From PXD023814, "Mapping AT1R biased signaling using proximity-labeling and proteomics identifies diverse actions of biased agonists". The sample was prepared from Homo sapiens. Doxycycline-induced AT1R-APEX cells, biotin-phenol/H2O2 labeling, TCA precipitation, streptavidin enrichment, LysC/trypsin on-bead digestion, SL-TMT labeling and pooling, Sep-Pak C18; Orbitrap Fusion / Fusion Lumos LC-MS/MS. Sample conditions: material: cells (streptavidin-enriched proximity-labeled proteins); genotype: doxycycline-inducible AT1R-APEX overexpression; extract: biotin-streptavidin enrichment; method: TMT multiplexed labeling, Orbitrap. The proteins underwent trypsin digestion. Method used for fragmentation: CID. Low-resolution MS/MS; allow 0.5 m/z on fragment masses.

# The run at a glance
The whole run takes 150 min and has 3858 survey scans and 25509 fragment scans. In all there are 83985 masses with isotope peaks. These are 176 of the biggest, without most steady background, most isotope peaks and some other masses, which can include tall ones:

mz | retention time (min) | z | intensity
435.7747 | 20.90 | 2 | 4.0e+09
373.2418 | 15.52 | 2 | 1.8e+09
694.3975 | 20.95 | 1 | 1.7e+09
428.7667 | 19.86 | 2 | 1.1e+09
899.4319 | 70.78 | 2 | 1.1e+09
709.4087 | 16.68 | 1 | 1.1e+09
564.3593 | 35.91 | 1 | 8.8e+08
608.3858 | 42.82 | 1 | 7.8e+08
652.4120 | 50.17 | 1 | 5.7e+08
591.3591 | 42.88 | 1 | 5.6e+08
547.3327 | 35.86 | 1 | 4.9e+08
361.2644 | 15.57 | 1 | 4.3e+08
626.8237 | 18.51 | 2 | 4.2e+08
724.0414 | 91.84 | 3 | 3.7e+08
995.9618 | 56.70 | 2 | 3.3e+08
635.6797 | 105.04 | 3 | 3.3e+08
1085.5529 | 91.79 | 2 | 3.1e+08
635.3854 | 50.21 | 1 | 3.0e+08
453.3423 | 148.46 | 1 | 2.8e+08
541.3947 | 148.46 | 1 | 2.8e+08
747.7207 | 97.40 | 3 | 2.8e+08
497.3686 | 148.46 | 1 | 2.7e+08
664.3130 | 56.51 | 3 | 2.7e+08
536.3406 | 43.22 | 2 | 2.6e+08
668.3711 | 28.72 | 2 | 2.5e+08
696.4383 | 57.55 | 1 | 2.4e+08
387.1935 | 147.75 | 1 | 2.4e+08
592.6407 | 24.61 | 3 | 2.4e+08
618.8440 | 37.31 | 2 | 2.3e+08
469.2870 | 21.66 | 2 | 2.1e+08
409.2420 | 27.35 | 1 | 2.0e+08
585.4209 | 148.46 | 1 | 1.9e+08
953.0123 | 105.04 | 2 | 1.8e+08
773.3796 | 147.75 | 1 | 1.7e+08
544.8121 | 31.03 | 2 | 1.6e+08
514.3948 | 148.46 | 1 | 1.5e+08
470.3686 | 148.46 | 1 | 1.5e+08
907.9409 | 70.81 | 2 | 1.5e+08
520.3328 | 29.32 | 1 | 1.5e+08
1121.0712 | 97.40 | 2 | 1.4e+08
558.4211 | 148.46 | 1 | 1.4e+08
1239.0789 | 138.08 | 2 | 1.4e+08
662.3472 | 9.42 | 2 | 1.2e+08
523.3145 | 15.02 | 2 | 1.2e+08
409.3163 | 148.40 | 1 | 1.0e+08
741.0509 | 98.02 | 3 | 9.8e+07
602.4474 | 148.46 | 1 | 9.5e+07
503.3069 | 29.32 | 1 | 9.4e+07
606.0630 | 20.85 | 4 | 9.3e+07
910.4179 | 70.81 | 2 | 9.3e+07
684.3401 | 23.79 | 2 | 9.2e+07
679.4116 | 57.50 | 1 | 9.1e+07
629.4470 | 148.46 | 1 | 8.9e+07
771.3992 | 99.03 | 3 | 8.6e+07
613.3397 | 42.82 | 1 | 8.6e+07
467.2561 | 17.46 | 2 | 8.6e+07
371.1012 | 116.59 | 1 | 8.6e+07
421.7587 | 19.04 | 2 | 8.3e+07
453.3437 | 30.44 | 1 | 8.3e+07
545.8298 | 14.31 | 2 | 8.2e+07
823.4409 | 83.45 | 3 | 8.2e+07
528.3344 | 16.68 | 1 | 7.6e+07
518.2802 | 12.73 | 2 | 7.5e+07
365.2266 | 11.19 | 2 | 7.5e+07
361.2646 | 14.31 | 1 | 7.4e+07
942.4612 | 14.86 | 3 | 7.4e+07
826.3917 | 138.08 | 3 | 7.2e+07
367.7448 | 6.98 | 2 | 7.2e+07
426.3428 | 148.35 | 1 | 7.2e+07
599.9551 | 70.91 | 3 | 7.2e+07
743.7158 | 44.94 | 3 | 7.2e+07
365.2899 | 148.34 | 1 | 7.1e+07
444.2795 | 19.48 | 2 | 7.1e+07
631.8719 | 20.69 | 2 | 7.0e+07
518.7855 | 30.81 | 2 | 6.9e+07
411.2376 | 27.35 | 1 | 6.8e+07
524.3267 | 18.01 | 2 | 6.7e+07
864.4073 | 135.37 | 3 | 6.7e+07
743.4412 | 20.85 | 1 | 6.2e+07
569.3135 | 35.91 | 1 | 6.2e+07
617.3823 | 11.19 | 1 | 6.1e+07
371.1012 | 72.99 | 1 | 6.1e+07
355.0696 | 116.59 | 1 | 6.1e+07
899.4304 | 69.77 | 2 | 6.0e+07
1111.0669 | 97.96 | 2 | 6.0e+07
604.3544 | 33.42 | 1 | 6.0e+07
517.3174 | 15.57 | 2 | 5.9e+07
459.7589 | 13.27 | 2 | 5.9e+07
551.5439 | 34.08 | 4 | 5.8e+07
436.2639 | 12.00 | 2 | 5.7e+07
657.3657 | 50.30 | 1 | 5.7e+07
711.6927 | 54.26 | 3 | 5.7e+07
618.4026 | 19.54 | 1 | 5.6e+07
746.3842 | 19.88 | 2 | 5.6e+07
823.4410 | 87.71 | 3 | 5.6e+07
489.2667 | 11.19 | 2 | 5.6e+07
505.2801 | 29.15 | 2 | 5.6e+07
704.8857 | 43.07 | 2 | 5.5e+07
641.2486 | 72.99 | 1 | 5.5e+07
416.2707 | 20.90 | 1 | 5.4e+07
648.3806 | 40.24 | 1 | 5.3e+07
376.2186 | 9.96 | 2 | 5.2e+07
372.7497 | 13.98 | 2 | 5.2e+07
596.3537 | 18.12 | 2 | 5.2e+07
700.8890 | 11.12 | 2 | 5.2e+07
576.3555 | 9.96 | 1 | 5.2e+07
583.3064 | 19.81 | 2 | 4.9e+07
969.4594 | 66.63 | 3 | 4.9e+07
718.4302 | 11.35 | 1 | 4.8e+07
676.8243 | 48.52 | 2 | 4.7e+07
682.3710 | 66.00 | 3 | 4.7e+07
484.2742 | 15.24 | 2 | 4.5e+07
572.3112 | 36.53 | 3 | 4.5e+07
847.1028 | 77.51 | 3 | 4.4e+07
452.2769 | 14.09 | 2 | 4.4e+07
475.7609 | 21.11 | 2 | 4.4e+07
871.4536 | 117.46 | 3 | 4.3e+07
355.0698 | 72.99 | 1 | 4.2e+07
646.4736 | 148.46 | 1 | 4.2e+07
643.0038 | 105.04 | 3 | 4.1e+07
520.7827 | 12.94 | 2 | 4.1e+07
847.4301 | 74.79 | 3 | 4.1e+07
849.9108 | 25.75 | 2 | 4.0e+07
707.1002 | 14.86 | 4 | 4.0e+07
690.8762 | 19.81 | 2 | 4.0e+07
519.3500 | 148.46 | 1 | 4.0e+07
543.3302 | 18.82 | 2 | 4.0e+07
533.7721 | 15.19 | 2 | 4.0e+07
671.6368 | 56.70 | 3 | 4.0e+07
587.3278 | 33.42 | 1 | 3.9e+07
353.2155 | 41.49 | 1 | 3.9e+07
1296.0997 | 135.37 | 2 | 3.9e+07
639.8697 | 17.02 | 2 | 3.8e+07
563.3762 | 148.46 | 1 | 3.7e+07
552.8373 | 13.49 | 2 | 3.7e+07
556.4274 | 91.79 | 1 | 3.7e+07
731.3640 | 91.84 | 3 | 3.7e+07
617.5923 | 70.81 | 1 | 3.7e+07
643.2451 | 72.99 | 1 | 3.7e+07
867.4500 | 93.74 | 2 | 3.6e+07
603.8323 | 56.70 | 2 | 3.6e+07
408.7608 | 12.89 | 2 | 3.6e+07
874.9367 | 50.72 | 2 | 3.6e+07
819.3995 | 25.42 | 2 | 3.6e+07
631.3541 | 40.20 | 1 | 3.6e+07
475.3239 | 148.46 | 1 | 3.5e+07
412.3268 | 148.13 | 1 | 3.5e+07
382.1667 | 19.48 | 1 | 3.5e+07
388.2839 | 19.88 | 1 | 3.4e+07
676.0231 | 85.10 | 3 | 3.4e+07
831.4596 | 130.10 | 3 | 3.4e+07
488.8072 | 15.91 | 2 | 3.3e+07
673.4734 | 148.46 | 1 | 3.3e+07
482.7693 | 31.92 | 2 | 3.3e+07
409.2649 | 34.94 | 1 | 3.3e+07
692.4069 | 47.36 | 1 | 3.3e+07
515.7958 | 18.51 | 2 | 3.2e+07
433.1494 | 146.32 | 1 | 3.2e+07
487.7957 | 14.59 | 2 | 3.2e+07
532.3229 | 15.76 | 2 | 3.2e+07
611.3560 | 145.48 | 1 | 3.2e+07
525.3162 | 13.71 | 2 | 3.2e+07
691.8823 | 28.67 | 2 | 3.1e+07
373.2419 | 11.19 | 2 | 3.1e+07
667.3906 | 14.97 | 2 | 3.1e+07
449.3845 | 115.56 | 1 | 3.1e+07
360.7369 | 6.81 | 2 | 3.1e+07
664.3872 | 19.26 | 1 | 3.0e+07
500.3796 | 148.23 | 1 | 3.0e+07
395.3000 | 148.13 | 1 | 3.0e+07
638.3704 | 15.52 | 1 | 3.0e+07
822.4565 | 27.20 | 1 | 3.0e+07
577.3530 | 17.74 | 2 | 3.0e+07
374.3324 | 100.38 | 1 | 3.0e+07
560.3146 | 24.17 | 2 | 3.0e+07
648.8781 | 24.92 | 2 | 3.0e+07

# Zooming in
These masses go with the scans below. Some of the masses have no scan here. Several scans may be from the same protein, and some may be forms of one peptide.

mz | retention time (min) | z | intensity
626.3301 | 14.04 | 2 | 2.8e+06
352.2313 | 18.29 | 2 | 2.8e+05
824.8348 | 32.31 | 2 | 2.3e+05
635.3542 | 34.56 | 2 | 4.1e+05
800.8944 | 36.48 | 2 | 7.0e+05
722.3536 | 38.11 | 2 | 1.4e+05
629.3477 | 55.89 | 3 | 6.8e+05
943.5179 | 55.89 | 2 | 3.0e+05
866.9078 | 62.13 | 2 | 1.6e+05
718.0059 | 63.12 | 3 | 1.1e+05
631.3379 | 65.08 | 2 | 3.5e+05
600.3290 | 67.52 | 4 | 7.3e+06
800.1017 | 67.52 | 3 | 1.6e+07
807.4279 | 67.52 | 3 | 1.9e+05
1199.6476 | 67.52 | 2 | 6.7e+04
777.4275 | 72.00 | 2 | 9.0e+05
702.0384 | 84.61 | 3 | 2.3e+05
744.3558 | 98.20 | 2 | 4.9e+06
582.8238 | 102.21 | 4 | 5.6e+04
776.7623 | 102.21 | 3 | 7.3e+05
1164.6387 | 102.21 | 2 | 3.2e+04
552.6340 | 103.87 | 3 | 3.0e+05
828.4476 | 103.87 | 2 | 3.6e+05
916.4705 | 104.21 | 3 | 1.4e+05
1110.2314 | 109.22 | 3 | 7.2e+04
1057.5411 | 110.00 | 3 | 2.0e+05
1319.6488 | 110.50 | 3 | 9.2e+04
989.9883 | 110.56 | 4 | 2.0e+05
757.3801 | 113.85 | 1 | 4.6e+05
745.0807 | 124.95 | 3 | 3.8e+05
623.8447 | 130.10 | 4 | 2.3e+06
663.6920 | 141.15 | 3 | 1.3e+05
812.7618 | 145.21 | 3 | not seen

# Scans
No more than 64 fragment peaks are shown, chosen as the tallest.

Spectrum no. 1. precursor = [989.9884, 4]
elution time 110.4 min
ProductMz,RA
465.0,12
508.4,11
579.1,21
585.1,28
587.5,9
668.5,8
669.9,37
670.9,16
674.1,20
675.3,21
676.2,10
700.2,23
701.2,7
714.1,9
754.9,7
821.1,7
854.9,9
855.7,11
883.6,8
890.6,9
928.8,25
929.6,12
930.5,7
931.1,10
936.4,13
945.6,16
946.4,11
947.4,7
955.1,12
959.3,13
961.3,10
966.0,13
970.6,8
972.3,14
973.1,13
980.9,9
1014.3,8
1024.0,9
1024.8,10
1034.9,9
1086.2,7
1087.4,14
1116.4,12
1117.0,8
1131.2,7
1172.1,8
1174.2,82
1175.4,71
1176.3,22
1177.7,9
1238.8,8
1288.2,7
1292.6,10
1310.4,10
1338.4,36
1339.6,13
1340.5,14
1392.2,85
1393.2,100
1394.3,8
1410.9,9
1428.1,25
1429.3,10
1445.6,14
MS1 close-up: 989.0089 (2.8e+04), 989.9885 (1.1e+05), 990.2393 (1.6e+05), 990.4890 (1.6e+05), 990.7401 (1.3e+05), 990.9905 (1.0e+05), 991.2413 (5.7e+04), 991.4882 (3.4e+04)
Peptide call: [TMT6plex]-AEPM[Oxidation]PSASSAPPASSLYSSPVNSSAPLAEDIDPELAR
Probability: 0.90
Ion assignments:
- 585.1: y(5)
- 700.2: y(6)
- 1338.4: y(12)
- 669.9: y(12)^2+
- 1034.9: y(20)^2+
- 1116.4: y(21)^2+
- 1392.2: y(27)^2+
- 1428.1: y(28)^2+
- 674.1: b(4)
- 1174.2: b(10)
- 1310.4: b(25)^2+
- 1340.5: a(12)
- 701.2: y(6) iso1
- 1175.4: b(10) iso1
- 1339.6: y(12) iso1

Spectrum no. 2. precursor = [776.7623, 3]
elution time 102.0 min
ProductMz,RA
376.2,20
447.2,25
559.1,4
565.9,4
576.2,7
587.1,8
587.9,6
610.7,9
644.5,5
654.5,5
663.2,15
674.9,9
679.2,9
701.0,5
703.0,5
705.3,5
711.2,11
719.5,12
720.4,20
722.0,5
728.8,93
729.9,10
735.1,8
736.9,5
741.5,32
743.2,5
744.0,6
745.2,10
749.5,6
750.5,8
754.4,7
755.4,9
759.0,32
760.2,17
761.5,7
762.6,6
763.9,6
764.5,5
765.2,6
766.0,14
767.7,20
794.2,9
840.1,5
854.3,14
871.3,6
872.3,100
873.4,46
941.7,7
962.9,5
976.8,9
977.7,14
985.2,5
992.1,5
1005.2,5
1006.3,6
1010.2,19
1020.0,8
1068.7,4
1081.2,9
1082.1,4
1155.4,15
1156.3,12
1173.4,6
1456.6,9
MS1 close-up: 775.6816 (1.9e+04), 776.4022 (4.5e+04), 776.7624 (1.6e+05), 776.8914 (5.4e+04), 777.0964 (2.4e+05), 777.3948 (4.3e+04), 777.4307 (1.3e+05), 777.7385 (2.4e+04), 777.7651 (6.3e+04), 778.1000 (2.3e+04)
Peptide call: [TMT6plex]-TVELSIPADPANLDSEAK[TMT6plex]
Probability: 0.99
Ion assignments:
- 376.2: y(1)
- 447.2: y(2)
- 576.2: y(3)
- 663.2: y(4)
- 1005.2: y(7)
- 1173.4: y(9)
- 587.1: y(9)^2+
- 1456.6: y(12)
- 728.8: y(12)^2+
- 759.0: b(5)
- 872.3: b(6)
- 1155.4: b(9)
- 976.8: b(17)^2+
- 854.3: b(6)-18
- 720.4: y(12)-17^2+ or y(12)-18^2+
- 760.2: b(5) iso1
- 873.4: b(6) iso1
- 1156.3: b(9) iso1

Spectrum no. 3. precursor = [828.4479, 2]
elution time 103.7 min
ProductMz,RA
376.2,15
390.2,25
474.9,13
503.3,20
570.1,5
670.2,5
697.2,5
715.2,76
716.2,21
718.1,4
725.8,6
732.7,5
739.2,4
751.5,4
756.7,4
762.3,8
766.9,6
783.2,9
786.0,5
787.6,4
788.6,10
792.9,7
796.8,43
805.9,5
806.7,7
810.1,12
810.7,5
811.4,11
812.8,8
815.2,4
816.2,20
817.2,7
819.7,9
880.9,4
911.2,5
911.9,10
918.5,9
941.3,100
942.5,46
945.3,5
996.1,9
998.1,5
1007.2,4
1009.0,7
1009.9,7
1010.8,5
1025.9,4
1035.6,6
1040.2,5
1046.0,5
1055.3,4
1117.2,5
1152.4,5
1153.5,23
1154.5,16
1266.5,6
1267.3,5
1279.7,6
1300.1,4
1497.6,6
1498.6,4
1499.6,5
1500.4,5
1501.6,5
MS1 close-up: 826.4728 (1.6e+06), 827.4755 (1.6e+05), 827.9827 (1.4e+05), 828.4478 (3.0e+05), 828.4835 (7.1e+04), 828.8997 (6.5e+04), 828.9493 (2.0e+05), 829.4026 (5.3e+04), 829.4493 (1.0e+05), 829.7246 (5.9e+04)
Peptide call: [TMT6plex]-C[Carbamidomethyl]LPDPFFSSK[TMT6plex]
Probability: 0.98
Ion assignments:
- 376.2: y(1)
- 941.3: y(6)
- 1153.5: y(8)
- 1266.5: y(9)
- 390.2: b(1)
- 503.3: b(2)
- 715.2: b(4)
- 716.2: b(4) iso1
- 942.5: y(6) iso1
- 1154.5: y(8) iso1
- 1267.3: y(9) iso1

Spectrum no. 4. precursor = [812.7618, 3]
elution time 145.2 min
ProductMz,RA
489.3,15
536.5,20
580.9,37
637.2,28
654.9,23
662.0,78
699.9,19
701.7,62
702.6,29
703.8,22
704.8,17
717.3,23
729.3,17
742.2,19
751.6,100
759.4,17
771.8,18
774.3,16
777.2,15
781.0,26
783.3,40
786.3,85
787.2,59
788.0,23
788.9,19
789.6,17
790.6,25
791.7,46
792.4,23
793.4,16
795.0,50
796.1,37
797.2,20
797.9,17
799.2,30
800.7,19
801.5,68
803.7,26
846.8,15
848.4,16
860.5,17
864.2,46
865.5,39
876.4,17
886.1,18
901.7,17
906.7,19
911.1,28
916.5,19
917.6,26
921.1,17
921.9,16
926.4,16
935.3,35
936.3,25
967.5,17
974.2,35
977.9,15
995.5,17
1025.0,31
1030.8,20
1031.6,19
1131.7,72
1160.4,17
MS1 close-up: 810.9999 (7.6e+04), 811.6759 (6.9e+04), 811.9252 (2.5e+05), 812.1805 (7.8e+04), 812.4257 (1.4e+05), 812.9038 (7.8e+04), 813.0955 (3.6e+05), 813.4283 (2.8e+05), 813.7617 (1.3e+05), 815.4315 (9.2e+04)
Peptide call: [TMT6plex]-LLLEAM[Oxidation]DELEVAFNNTNVR
Probability: 0.90
Ion assignments:
- 489.3: y(4)
- 717.3: y(6)
- 864.2: y(7)
- 935.3: y(8)
- 916.5: b(6)
- 701.7: b(10)^2+
- 751.6: b(11)^2+
- 860.5: b(13)^2+
- 917.6: b(14)^2+
- 1025.0: b(16)^2+
- 1131.7: b(18)^2+
- 936.3: y(8) iso1

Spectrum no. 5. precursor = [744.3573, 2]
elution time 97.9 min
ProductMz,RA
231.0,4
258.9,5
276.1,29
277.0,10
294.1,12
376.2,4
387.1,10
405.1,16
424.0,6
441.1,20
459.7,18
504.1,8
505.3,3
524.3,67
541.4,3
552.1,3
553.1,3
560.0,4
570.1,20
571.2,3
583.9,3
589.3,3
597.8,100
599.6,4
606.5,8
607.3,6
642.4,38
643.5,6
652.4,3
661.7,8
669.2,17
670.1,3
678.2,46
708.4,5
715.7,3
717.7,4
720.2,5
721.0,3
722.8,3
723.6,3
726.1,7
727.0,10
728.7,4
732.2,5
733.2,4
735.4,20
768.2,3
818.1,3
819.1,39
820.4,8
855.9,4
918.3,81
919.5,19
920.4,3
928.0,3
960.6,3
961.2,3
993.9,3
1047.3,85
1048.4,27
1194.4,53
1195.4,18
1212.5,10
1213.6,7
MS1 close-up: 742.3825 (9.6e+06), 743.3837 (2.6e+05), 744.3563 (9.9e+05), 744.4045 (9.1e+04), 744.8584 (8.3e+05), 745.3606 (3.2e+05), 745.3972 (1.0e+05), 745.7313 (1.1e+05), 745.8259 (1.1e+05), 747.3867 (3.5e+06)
Peptide call: [TMT6plex]-DNTC[Carbamidomethyl]VVEFQF
Probability: 0.99
Ion assignments:
- 294.1: y(2)
- 570.1: y(4)
- 669.2: y(5)
- 768.2: y(6)
- 560.0: b(3)
- 720.2: b(4)
- 819.1: b(5)
- 918.3: b(6)
- 1047.3: b(7)
- 1194.4: b(8)
- 276.1: y(2)-18
- 424.0: y(3)-17
- 552.1: y(4)-18
- 553.1: y(4)-17
- 441.1: y(3) or b(2)-18
- 735.4: precursor-18^2+
- 571.2: y(4) iso1
- 670.1: y(5) iso1
- 919.5: b(6) iso1
- 1048.4: b(7) iso1
- 1195.4: b(8) iso1

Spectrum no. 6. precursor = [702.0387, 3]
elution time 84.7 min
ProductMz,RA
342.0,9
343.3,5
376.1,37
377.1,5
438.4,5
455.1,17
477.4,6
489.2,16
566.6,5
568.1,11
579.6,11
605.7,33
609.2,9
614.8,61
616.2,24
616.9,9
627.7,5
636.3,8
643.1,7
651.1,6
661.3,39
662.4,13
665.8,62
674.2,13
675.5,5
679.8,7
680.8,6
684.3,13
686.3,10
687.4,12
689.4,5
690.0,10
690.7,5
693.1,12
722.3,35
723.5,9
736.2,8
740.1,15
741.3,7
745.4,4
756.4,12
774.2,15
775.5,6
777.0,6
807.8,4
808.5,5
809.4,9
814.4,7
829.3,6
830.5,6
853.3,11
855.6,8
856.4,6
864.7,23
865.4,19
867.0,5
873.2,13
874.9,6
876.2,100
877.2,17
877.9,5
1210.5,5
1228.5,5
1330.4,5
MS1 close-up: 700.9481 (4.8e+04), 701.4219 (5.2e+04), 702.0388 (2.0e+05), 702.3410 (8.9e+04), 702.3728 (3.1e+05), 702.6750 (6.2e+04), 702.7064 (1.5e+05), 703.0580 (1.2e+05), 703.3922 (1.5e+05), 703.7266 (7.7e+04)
Peptide call: [TMT6plex]-SENC[Carbamidomethyl]GVPEDLLN[Deamidated]GLK[TMT6plex]
Probability: 0.98
Ion assignments:
- 376.1: y(1)
- 489.2: y(2)
- 661.3: y(4)
- 774.2: y(5)
- 566.6: y(8)^2+
- 1228.5: y(9)
- 614.8: y(9)^2+
- 693.1: y(11)^2+
- 876.2: b(6)
- 609.2: b(9)^2+
- 1330.4: b(10)
- 665.8: b(10)^2+
- 722.3: b(11)^2+
- 864.7: b(14)^2+
- 756.4: y(5)-18
- 1210.5: y(9)-18
- 605.7: y(9)-18^2+
- 684.3: y(11)-17^2+ or y(11)-18^2+
- 377.1: y(1) iso1
- 662.4: y(4) iso1
- 877.2: b(6) iso1

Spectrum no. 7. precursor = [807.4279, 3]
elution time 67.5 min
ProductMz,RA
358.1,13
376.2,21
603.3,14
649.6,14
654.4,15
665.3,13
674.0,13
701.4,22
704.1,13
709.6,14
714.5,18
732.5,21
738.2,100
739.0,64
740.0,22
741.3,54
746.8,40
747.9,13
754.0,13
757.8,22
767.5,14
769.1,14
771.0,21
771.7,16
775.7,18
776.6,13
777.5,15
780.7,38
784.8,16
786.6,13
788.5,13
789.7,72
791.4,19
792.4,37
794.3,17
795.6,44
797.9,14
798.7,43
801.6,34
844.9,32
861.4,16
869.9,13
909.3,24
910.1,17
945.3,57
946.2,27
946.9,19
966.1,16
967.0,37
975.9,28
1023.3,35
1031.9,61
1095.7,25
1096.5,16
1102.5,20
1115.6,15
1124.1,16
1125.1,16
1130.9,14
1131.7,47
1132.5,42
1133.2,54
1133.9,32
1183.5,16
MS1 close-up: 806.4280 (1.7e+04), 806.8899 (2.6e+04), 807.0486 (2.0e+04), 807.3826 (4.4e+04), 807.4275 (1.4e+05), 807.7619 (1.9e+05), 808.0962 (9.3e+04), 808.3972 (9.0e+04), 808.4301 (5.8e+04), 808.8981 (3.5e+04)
Peptide call: no reliable match

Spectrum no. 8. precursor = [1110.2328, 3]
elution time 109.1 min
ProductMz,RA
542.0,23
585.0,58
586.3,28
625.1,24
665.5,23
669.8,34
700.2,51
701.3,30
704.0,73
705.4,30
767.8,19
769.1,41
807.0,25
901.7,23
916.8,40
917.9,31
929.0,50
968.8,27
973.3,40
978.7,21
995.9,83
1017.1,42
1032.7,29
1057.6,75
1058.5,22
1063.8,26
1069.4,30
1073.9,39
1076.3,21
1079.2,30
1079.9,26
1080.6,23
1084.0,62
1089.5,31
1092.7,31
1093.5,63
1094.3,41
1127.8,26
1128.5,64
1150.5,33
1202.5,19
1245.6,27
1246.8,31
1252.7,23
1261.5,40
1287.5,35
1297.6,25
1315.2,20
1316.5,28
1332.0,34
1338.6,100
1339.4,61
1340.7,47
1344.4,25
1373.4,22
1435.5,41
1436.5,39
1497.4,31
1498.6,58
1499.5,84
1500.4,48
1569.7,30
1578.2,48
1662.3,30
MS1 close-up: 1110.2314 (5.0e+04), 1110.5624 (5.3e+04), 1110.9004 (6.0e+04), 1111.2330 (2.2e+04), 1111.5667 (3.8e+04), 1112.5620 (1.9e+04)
Relative to scan 1, the neutral mass is about 628.25 Da lighter. Shared peaks include scan 1's y(5), y(6), y(12) and y(12)^2+. Moved by the same mass, divided by the ion's charge: scan 1's b(25)^2+ to 995.9 (b(19)^2+ here).
Peptide call: [TMT6plex]-ASSAPPASSLYSSPVNSSAPLAEDIDPELAR
Probability: 0.90
Ion assignments:
- 585.0: y(5)
- 700.2: y(6)
- 1057.6: y(9)
- 1128.5: y(10)
- 1338.6: y(12)
- 669.8: y(12)^2+
- 705.4: y(13)^2+
- 1261.5: b(11)
- 1435.5: b(13)
- 916.8: b(17)^2+
- 995.9: b(19)^2+
- 1315.2: b(25)^2+
- 1578.2: b(30)^2+
- 625.1: b(5)-18
- 701.3: y(6) iso1
- 1058.5: y(9) iso1
- 1339.4: y(12) iso1
- 1436.5: b(13) iso1

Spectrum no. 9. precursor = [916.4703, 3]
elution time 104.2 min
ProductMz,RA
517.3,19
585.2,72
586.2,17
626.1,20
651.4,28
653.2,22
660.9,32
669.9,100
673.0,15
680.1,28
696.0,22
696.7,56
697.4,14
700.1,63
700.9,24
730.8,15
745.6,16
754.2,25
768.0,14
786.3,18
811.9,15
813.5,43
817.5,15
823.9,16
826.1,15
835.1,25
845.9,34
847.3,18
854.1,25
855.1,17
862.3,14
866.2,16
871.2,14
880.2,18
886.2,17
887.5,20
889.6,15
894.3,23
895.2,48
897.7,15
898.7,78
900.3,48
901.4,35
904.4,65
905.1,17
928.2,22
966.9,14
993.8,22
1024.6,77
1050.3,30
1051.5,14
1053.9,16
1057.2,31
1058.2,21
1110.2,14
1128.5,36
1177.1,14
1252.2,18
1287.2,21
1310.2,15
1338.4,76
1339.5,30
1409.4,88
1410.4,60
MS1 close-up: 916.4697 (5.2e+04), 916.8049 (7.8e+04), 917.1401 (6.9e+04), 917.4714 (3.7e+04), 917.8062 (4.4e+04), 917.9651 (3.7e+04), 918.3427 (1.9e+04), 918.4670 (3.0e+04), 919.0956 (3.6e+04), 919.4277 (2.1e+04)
Relative to scan 8, the neutral mass is about 581.29 Da lighter. Recurring here: scan 8's y(5), y(6), y(9), y(10) and y(12)^2+. Shifted by that mass, divided by the ion's charge: scan 8's b(11) to 680.1 (b(4) here), b(13) to 854.1 (b(6) here), b(25)^2+ to 1024.6 (b(18)^2+ here), b(30)^2+ to 1287.2 (b(23)^2+ here).
Peptide call: [TMT6plex]-SSLYSSPVNSSAPLAEDIDPELAR
Probability: 0.99
Ion assignments:
- 585.2: y(5)
- 700.1: y(6)
- 813.5: y(7)
- 928.2: y(8)
- 1057.2: y(9)
- 1128.5: y(10)
- 669.9: y(12)^2+
- 898.7: y(17)^2+
- 680.1: b(4)
- 854.1: b(6)
- 1050.3: b(8)
- 845.9: b(15)^2+
- 1024.6: b(18)^2+
- 1287.2: b(23)^2+
- 1338.4: b(11) or y(12)
- 1409.4: y(13) or b(12)
- 586.2: y(5) iso1
- 855.1: b(6) iso1
- 1051.5: b(8) iso1
- 1058.2: y(9) iso1

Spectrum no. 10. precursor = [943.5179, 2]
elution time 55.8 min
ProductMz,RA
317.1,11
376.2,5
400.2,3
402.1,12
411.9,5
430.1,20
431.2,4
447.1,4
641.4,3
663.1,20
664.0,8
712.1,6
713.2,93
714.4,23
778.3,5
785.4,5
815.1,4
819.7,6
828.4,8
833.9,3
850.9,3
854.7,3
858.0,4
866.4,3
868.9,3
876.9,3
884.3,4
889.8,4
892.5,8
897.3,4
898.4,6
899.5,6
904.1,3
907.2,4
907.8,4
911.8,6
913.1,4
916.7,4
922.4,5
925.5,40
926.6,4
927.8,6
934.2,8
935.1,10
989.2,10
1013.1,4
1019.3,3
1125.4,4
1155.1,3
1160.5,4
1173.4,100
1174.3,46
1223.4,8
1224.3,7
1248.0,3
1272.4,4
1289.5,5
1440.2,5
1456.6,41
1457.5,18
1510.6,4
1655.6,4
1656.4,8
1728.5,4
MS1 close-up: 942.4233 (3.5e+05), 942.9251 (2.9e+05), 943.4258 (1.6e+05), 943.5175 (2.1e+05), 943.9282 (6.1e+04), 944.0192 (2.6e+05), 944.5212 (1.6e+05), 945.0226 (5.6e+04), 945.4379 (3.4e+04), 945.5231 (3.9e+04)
Relative to scan 2, the neutral mass is about 442.24 Da lighter. Shared peaks include that scan's y(1), y(2), y(4), y(9) and y(12). Shifted by that mass: that scan's b(5) to 317.1 (b(1) here), b(6) to 430.1 (b(2) here), b(9) to 713.2 (b(5) here).
Peptide call: [TMT6plex]-SIPADPANLDSEAK[TMT6plex]
Probability: 0.98
Ion assignments:
- 376.2: y(1)
- 447.1: y(2)
- 663.1: y(4)
- 778.3: y(5)
- 1173.4: y(9)
- 1456.6: y(12)
- 785.4: y(13)^2+
- 317.1: b(1)
- 430.1: b(2)
- 713.2: b(5)
- 1223.4: b(10)
- 1510.6: b(13)
- 402.1: a(2)
- 431.2: b(2) iso1
- 664.0: y(4) iso1
- 714.4: b(5) iso1
- 1174.3: y(9) iso1
- 1224.3: b(10) iso1
- 1457.5: y(12) iso1

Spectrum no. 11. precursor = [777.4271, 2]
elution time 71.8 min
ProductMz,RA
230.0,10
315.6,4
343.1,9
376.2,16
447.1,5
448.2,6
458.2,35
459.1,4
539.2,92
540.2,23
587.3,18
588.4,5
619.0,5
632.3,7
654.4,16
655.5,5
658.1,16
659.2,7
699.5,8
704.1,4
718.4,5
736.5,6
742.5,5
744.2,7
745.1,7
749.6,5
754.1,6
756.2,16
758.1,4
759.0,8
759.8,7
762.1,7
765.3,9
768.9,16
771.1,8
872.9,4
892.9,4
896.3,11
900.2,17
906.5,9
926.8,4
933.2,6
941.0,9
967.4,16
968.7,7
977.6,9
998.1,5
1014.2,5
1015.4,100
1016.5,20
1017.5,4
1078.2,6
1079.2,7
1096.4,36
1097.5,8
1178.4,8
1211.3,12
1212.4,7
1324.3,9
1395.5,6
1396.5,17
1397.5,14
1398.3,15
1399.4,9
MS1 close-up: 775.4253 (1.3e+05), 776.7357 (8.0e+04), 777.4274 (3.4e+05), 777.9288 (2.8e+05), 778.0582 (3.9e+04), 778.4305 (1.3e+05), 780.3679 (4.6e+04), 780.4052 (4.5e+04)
Peptide call: [TMT6plex]-LDEALEDYK[TMT6plex]
Probability: 0.99
Ion assignments:
- 376.2: y(1)
- 539.2: y(2)
- 654.4: y(3)
- 896.3: y(5)
- 967.4: y(6)
- 1096.4: y(7)
- 1211.3: y(8)
- 343.1: b(1)
- 458.2: b(2)
- 587.3: b(3)
- 658.1: b(4)
- 771.1: b(5)
- 900.2: b(6)
- 1015.4: b(7)
- 1178.4: b(8)
- 765.3: y(4)-18
- 459.1: b(2) iso1
- 540.2: y(2) iso1
- 588.4: b(3) iso1
- 655.5: y(3) iso1
- 659.2: b(4) iso1
- 1016.5: b(7) iso1
- 1097.5: y(7) iso1
- 1212.4: y(8) iso1

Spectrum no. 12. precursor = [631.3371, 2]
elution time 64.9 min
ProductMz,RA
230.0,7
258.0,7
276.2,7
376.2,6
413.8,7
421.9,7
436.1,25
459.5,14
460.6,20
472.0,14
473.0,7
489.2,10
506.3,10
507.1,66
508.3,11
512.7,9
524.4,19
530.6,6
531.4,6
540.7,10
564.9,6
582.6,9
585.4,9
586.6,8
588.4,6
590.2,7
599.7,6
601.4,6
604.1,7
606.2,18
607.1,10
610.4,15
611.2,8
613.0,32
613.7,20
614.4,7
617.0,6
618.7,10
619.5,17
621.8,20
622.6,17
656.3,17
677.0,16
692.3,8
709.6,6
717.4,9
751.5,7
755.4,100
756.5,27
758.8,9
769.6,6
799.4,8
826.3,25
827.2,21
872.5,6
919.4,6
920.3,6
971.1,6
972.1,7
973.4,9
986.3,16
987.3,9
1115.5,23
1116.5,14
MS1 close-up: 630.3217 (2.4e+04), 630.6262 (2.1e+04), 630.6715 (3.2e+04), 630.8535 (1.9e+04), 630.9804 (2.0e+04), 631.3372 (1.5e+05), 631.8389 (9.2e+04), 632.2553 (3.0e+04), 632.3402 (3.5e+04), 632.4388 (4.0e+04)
Peptide call: [TMT6plex]-ELLAVAC[Carbamidomethyl]EQ
Probability: 0.99
Ion assignments:
- 276.2: y(2)
- 436.1: y(3)
- 507.1: y(4)
- 606.2: y(5)
- 677.0: y(6)
- 472.0: b(2)
- 585.4: b(3)
- 656.3: b(4)
- 755.4: b(5)
- 826.3: b(6)
- 986.3: b(7)
- 1115.5: b(8)
- 258.0: y(2)-18
- 756.5: b(5) iso1
- 987.3: b(7) iso1
- 1116.5: b(8) iso1

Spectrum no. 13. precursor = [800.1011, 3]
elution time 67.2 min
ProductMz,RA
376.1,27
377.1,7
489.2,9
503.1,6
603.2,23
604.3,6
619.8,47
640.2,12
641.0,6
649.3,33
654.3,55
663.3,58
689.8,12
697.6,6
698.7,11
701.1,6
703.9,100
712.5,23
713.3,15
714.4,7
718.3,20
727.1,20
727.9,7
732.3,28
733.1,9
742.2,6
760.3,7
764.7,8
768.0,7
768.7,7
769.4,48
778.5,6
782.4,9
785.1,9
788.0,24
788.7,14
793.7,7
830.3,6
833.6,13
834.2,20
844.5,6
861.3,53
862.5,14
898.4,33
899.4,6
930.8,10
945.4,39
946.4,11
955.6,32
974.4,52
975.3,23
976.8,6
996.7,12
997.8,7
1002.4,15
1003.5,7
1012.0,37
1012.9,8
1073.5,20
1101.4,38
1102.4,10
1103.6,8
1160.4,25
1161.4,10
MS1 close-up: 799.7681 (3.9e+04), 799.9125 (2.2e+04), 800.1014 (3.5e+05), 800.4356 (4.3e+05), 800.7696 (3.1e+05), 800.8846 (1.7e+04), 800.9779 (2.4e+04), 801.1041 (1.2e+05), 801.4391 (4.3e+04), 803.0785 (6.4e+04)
Peptide call: [TMT6plex]-QLTEEDGVHSVIEENIK[TMT6plex]
Probability: 0.99
Ion assignments:
- 376.1: y(1)
- 489.2: y(2)
- 603.2: y(3)
- 732.3: y(4)
- 861.3: y(5)
- 974.4: y(6)
- 1073.5: y(7)
- 1160.4: y(8)
- 649.3: y(9)^2+
- 698.7: y(10)^2+
- 785.1: y(12)^2+
- 701.1: b(4)
- 830.3: b(5)
- 945.4: b(6)
- 1002.4: b(7)
- 1101.4: b(8)
- 619.8: b(9)^2+
- 663.3: b(10)^2+
- 769.4: b(12)^2+
- 834.2: b(13)^2+
- 898.4: b(14)^2+
- 955.6: b(15)^2+
- 1012.0: b(16)^2+
- 640.2: y(9)-18^2+
- 689.8: y(10)-18^2+
- 718.3: y(11)-18^2+
- 654.3: b(10)-18^2+
- 703.9: b(11)-18^2+
- 760.3: b(12)-18^2+
- 377.1: y(1) iso1
- 604.3: y(3) iso1
- 733.1: y(4) iso1
- 862.5: y(5) iso1
- 946.4: b(6) iso1
- 975.3: y(6) iso1
- 1003.5: b(7) iso1
- 1102.4: b(8) iso1
- 1161.4: y(8) iso1

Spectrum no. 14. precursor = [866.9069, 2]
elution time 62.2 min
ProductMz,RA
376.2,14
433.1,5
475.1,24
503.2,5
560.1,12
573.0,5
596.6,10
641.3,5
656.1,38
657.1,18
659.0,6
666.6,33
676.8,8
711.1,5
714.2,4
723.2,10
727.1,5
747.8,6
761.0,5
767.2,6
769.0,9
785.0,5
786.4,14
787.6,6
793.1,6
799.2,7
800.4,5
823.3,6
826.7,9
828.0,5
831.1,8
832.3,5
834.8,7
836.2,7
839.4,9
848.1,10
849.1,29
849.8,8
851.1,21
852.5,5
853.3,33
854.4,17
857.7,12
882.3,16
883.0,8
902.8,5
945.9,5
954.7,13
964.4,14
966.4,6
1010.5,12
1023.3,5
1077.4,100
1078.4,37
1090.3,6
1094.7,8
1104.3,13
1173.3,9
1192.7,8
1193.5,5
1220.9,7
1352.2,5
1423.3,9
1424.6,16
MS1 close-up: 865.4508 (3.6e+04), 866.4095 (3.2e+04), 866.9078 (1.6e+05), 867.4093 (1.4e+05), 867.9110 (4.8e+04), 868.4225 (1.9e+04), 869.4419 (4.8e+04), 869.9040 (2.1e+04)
Peptide call: [TMT6plex]-SNEYQLIDC[Carbamidomethyl]AQY
Probability: 0.99
Ion assignments:
- 656.1: y(5)
- 882.3: y(7)
- 1010.5: y(8)
- 1173.3: y(9)
- 560.1: b(3)
- 723.2: b(4)
- 964.4: b(6)
- 1077.4: b(7)
- 823.3: a(5)
- 857.7: precursor-18^2+
- 657.1: y(5) iso1
- 1078.4: b(7) iso1

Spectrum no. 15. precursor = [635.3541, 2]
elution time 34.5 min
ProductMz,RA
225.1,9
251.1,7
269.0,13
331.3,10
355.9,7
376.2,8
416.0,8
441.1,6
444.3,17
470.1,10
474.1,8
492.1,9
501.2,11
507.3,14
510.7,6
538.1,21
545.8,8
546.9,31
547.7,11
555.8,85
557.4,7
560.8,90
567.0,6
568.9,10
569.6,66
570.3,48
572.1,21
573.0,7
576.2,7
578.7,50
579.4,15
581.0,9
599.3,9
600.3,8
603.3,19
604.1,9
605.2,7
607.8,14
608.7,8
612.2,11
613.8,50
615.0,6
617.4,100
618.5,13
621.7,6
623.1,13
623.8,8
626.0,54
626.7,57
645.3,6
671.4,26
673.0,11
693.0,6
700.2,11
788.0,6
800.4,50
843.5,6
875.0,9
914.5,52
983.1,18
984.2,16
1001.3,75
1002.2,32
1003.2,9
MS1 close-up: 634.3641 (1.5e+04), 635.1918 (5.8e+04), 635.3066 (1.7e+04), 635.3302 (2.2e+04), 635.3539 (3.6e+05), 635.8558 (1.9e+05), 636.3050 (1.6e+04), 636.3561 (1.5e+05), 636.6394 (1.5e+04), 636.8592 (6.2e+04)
Peptide call: [TMT6plex]-TIQVENSHL
Probability: 0.99
Ion assignments:
- 269.0: y(2)
- 599.3: y(5)
- 331.3: b(1)
- 444.3: b(2)
- 671.4: b(4)
- 800.4: b(5)
- 914.5: b(6)
- 251.1: y(2)-18
- 470.1: y(4) or y(8)^2+
- 626.0: precursor-18^2+

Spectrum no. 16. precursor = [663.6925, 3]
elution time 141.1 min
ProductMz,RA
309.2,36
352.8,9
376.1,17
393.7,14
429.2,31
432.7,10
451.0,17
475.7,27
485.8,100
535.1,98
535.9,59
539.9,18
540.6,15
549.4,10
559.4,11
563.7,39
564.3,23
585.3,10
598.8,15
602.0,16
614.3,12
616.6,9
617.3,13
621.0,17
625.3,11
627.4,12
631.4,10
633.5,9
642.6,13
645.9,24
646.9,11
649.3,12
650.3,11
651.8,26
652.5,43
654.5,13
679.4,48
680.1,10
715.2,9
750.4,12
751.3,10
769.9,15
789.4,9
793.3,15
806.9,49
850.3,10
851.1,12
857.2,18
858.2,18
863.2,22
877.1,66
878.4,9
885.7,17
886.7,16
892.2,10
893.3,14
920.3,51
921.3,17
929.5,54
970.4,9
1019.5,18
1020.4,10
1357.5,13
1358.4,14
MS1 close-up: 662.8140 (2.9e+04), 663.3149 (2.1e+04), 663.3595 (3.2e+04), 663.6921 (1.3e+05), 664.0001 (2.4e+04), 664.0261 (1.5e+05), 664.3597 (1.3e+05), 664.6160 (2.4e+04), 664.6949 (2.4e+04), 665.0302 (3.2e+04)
Peptide call: [TMT6plex]-TAAELAAIVGEDELSASL
Probability: 0.90
Ion assignments:
- 863.2: y(8)
- 920.3: y(9)
- 1019.5: y(10)
- 715.2: b(5)
- 857.2: b(7)
- 429.2: b(7)^2+
- 970.4: b(8)
- 485.8: b(8)^2+
- 535.1: b(9)^2+
- 563.7: b(10)^2+
- 750.4: b(13)^2+
- 806.9: b(14)^2+
- 850.3: b(15)^2+
- 885.7: b(16)^2+
- 929.5: b(17)^2+
- 877.1: b(16)-18^2+
- 921.3: y(9) iso1
- 1020.4: y(10) iso1

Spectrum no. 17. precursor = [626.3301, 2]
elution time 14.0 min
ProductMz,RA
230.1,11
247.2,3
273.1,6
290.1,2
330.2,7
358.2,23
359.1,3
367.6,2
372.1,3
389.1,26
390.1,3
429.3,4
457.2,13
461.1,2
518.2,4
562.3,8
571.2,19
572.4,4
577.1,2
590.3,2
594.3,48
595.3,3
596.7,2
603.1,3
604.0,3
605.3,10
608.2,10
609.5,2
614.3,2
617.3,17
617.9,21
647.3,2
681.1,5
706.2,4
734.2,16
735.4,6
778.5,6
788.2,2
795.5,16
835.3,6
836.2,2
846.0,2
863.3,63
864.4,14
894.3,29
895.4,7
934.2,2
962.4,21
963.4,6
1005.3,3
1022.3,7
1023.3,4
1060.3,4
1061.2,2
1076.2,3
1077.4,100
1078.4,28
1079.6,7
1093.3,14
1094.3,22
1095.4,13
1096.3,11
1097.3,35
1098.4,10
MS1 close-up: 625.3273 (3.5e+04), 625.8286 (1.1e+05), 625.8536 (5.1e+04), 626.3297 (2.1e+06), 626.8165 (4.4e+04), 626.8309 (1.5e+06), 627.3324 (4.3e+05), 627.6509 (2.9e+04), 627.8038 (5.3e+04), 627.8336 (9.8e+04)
Peptide call: [TMT6plex]-QVNYEVDR
Probability: 0.99
Ion assignments:
- 290.1: y(2)
- 389.1: y(3)
- 518.2: y(4)
- 681.1: y(5)
- 894.3: y(7)
- 358.2: b(1)
- 457.2: b(2)
- 571.2: b(3)
- 734.2: b(4)
- 863.3: b(5)
- 962.4: b(6)
- 1077.4: b(7)
- 273.1: y(2)-17
- 372.1: y(3)-17
- 330.2: a(1)
- 429.3: a(2)
- 617.3: precursor-18^2+
- 359.1: b(1) iso1
- 390.1: y(3) iso1
- 735.4: b(4) iso1
- 864.4: b(5) iso1
- 895.4: y(7) iso1
- 963.4: b(6) iso1
- 1078.4: b(7) iso1

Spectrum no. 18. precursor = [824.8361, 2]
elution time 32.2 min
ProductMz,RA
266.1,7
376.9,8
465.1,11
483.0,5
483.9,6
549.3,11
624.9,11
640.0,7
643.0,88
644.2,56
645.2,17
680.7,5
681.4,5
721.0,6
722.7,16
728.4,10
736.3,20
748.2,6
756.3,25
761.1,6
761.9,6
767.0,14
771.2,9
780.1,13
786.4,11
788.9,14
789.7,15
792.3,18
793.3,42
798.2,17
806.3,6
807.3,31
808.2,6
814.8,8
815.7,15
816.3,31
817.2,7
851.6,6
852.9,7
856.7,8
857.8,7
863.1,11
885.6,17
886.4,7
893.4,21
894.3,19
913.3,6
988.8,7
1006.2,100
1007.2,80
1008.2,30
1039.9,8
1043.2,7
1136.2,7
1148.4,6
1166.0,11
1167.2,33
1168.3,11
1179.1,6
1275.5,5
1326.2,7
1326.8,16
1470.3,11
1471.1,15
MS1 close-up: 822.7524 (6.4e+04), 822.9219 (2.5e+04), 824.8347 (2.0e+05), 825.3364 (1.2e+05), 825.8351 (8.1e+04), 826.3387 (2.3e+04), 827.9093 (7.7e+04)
Peptide call: [TMT6plex]-FDGGDATIC[Carbamidomethyl]C[Carbamidomethyl]GSC[Carbamidomethyl]
Probability: 0.99
Ion assignments:
- 266.1: y(2)
- 483.0: y(4)
- 643.0: y(5)
- 756.3: y(6)
- 1043.2: y(9)
- 549.3: b(3)
- 792.3: b(6)
- 893.4: b(7)
- 1006.2: b(8)
- 465.1: y(4)-18
- 1148.4: b(9)-18
- 815.7: precursor-18^2+
- 1007.2: b(8) iso1

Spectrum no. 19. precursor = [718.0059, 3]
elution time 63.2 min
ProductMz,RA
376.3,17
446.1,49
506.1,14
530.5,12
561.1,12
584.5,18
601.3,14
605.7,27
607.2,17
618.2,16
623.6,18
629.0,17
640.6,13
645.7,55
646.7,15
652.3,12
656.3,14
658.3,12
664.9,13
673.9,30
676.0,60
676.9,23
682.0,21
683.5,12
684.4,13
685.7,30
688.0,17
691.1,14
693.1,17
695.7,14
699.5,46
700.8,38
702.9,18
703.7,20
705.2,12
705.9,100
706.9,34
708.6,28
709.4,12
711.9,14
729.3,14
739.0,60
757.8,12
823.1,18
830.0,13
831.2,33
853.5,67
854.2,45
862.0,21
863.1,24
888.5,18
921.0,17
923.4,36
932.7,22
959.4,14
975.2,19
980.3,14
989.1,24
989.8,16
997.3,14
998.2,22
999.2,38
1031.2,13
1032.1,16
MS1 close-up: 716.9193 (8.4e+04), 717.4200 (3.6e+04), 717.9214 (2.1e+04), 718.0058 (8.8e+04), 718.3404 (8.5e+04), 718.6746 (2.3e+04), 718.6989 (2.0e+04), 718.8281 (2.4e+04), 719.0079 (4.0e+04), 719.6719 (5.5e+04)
Peptide call: unknown

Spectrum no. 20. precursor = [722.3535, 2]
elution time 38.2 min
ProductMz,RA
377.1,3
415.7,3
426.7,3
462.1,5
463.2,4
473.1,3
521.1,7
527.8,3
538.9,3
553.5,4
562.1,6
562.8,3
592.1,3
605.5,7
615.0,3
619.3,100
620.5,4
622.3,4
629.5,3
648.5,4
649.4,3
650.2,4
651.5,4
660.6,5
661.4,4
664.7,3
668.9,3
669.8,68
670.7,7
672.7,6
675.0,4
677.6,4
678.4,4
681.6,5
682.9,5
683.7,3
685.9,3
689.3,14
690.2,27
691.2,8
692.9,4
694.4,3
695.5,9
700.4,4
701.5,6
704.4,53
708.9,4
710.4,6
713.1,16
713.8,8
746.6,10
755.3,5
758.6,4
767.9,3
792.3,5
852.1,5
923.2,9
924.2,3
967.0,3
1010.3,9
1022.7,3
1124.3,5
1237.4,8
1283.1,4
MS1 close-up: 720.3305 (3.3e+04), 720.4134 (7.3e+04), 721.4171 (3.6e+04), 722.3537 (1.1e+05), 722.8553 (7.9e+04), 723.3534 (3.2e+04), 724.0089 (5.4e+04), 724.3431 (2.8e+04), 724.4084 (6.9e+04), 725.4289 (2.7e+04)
Peptide call: [TMT6plex]-EMAQYASNITS
Probability: 0.90
Ion assignments:
- 521.1: y(5)
- 592.1: y(6)
- 689.3: b(4)
- 923.2: b(6)
- 1010.3: b(7)
- 1124.3: b(8)
- 1237.4: b(9)
- 462.1: a(2)
- 713.1: precursor-18^2+
- 924.2: b(6) iso1

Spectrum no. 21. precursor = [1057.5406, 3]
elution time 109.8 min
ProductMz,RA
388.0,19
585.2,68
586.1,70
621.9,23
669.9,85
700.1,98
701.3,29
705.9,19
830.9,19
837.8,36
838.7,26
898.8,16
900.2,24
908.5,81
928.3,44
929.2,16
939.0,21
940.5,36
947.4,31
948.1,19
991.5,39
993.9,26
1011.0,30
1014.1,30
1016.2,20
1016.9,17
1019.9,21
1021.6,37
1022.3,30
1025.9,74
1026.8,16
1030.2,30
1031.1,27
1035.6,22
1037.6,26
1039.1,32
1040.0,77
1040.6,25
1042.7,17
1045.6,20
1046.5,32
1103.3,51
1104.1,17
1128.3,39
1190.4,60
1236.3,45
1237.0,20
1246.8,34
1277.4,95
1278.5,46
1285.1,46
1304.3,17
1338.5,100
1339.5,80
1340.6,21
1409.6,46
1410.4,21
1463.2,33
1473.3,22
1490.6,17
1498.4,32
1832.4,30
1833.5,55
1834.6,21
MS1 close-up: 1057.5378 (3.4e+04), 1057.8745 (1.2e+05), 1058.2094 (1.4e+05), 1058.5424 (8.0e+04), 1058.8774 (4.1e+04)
Compared with scan 8, this peptide measures about 158.08 Da lighter. Shared peaks include that scan's y(5), y(6), y(10), y(12) and y(12)^2+. Shifted by that mass, divided by the ion's charge: scan 8's b(11) to 1103.3 (b(9) here), b(13) to 1277.4 (b(11) here), b(17)^2+ to 837.8 (b(15)^2+ here), b(25)^2+ to 1236.3 (b(23)^2+ here).
Peptide call: [TMT6plex]-SAPPASSLYSSPVNSSAPLAEDIDPELAR
Probability: 0.90
Ion assignments:
- 585.2: y(5)
- 700.1: y(6)
- 928.3: y(8)
- 1128.3: y(10)
- 1338.5: y(12)
- 669.9: y(12)^2+
- 1409.6: y(13)
- 898.8: y(17)^2+
- 947.4: y(18)^2+
- 991.5: y(19)^2+
- 388.0: b(2)
- 1103.3: b(9)
- 1190.4: b(10)
- 1277.4: b(11)
- 837.8: b(15)^2+
- 1021.6: b(19)^2+
- 1236.3: b(23)^2+
- 1463.2: b(27)^2+
- 1498.4: b(28)^2+
- 701.3: y(6) iso1
- 929.2: y(8) iso1
- 1278.5: b(11) iso1
- 1339.5: y(12) iso1
- 1410.4: y(13) iso1

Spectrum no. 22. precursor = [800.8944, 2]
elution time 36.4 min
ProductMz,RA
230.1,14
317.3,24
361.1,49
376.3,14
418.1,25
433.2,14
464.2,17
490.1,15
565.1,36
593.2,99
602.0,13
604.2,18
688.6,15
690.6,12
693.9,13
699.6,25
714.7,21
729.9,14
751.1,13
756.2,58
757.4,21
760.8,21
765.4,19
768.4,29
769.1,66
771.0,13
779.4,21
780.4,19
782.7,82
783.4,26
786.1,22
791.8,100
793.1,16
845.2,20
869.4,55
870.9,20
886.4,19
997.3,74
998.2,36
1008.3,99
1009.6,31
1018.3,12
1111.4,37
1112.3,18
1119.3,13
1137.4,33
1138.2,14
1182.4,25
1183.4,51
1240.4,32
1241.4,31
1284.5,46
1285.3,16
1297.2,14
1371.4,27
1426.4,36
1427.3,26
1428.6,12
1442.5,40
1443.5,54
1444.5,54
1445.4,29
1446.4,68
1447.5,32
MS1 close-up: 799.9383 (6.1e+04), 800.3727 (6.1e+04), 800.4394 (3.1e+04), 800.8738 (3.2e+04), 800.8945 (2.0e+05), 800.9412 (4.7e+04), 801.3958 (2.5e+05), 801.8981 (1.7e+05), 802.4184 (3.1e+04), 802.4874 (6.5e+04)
Peptide call: [TMT6plex]-SFEYLQNEGER
Probability: 0.99
Ion assignments:
- 361.1: y(3)
- 490.1: y(4)
- 604.2: y(5)
- 845.2: y(7)
- 1008.3: y(8)
- 1137.4: y(9)
- 1284.5: y(10)
- 317.3: b(1)
- 464.2: b(2)
- 593.2: b(3)
- 756.2: b(4)
- 869.4: b(5)
- 997.3: b(6)
- 1111.4: b(7)
- 1240.4: b(8)
- 1426.4: b(10)
- 1119.3: y(9)-18
- 565.1: a(3)
- 791.8: precursor-18^2+
- 757.4: b(4) iso1
- 998.2: b(6) iso1
- 1112.3: b(7) iso1
- 1241.4: b(8) iso1
- 1285.3: y(10) iso1
- 1427.3: b(10) iso1

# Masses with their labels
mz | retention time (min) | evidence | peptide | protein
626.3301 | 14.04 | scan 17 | [TMT6plex]-QVNYEVDR | ACACA
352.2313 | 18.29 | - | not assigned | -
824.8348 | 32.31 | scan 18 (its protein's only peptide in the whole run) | [TMT6plex]-FDGGDATIC[Carbamidomethyl]C[Carbamidomethyl]GSC[Carbamidomethyl] | SHISA2 (rests on one peptide)
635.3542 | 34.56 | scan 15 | [TMT6plex]-TIQVENSHL | ACACA
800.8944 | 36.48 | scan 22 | [TMT6plex]-SFEYLQNEGER | ACACA (or a close relative)
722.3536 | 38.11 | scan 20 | [TMT6plex]-EMAQYASNITS | ACACA
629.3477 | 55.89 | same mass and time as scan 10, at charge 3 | [TMT6plex]-SIPADPANLDSEAK[TMT6plex] | ACACA
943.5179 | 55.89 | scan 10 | [TMT6plex]-SIPADPANLDSEAK[TMT6plex] | ACACA
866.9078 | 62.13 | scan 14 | [TMT6plex]-SNEYQLIDC[Carbamidomethyl]AQY | GNAS (or a close relative)
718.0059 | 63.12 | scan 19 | not assigned | -
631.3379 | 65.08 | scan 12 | [TMT6plex]-ELLAVAC[Carbamidomethyl]EQ | FLOT2
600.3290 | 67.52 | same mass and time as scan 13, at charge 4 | [TMT6plex]-QLTEEDGVHSVIEENIK[TMT6plex] | ACACA
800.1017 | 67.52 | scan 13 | [TMT6plex]-QLTEEDGVHSVIEENIK[TMT6plex] | ACACA
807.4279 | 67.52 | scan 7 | not assigned | -
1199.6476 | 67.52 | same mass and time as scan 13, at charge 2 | [TMT6plex]-QLTEEDGVHSVIEENIK[TMT6plex] | ACACA
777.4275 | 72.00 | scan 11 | [TMT6plex]-LDEALEDYK[TMT6plex] | TTC1
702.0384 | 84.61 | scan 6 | [TMT6plex]-SENC[Carbamidomethyl]GVPEDLLN[Deamidated]GLK[TMT6plex] | TTC1
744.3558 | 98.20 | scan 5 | [TMT6plex]-DNTC[Carbamidomethyl]VVEFQF | ACACA
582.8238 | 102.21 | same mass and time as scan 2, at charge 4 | [TMT6plex]-TVELSIPADPANLDSEAK[TMT6plex] | ACACA
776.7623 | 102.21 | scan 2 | [TMT6plex]-TVELSIPADPANLDSEAK[TMT6plex] | ACACA
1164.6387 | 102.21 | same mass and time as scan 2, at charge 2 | [TMT6plex]-TVELSIPADPANLDSEAK[TMT6plex] | ACACA
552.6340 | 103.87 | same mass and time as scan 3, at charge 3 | [TMT6plex]-C[Carbamidomethyl]LPDPFFSSK[TMT6plex] | ACACA
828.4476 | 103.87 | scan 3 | [TMT6plex]-C[Carbamidomethyl]LPDPFFSSK[TMT6plex] | ACACA
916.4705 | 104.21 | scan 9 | [TMT6plex]-SSLYSSPVNSSAPLAEDIDPELAR | HGS
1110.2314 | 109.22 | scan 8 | [TMT6plex]-ASSAPPASSLYSSPVNSSAPLAEDIDPELAR | HGS
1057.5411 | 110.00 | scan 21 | [TMT6plex]-SAPPASSLYSSPVNSSAPLAEDIDPELAR | HGS
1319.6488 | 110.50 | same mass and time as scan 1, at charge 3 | [TMT6plex]-AEPM[Oxidation]PSASSAPPASSLYSSPVNSSAPLAEDIDPELAR | HGS
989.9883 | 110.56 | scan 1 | [TMT6plex]-AEPM[Oxidation]PSASSAPPASSLYSSPVNSSAPLAEDIDPELAR | HGS
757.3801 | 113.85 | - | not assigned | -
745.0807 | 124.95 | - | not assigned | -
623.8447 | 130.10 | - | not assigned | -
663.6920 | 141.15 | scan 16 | [TMT6plex]-TAAELAAIVGEDELSASL | GEMIN5
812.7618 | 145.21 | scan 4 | [TMT6plex]-LLLEAM[Oxidation]DELEVAFNNTNVR | ACACA

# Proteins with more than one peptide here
- Scans 1, 8, 9 and 21: 4 peptides of Hepatocyte growth factor-regulated tyrosine kinase substrate (HGS, O14964). These scans cover residues 292-328 of its 777 residues.
- Scans 2, 3, 4, 5, 10, 13, 15, 17, 20 and 22: 10 peptides of Acetyl-CoA carboxylase 1 (ACACA, Q13085). These scans cover residues 868-877, 921-931, 1173-1182, 1339-1346, 1438-1467, 1838-1846, 1992-2009 and 2277-2293 of its 2346 residues. 1 of the peptides could also come from a close relative.
- Scans 6 and 11: 2 peptides of Tetratricopeptide repeat protein 1 (TTC1, Q99614). These scans cover residues 5-19 and 205-213 of its 292 residues.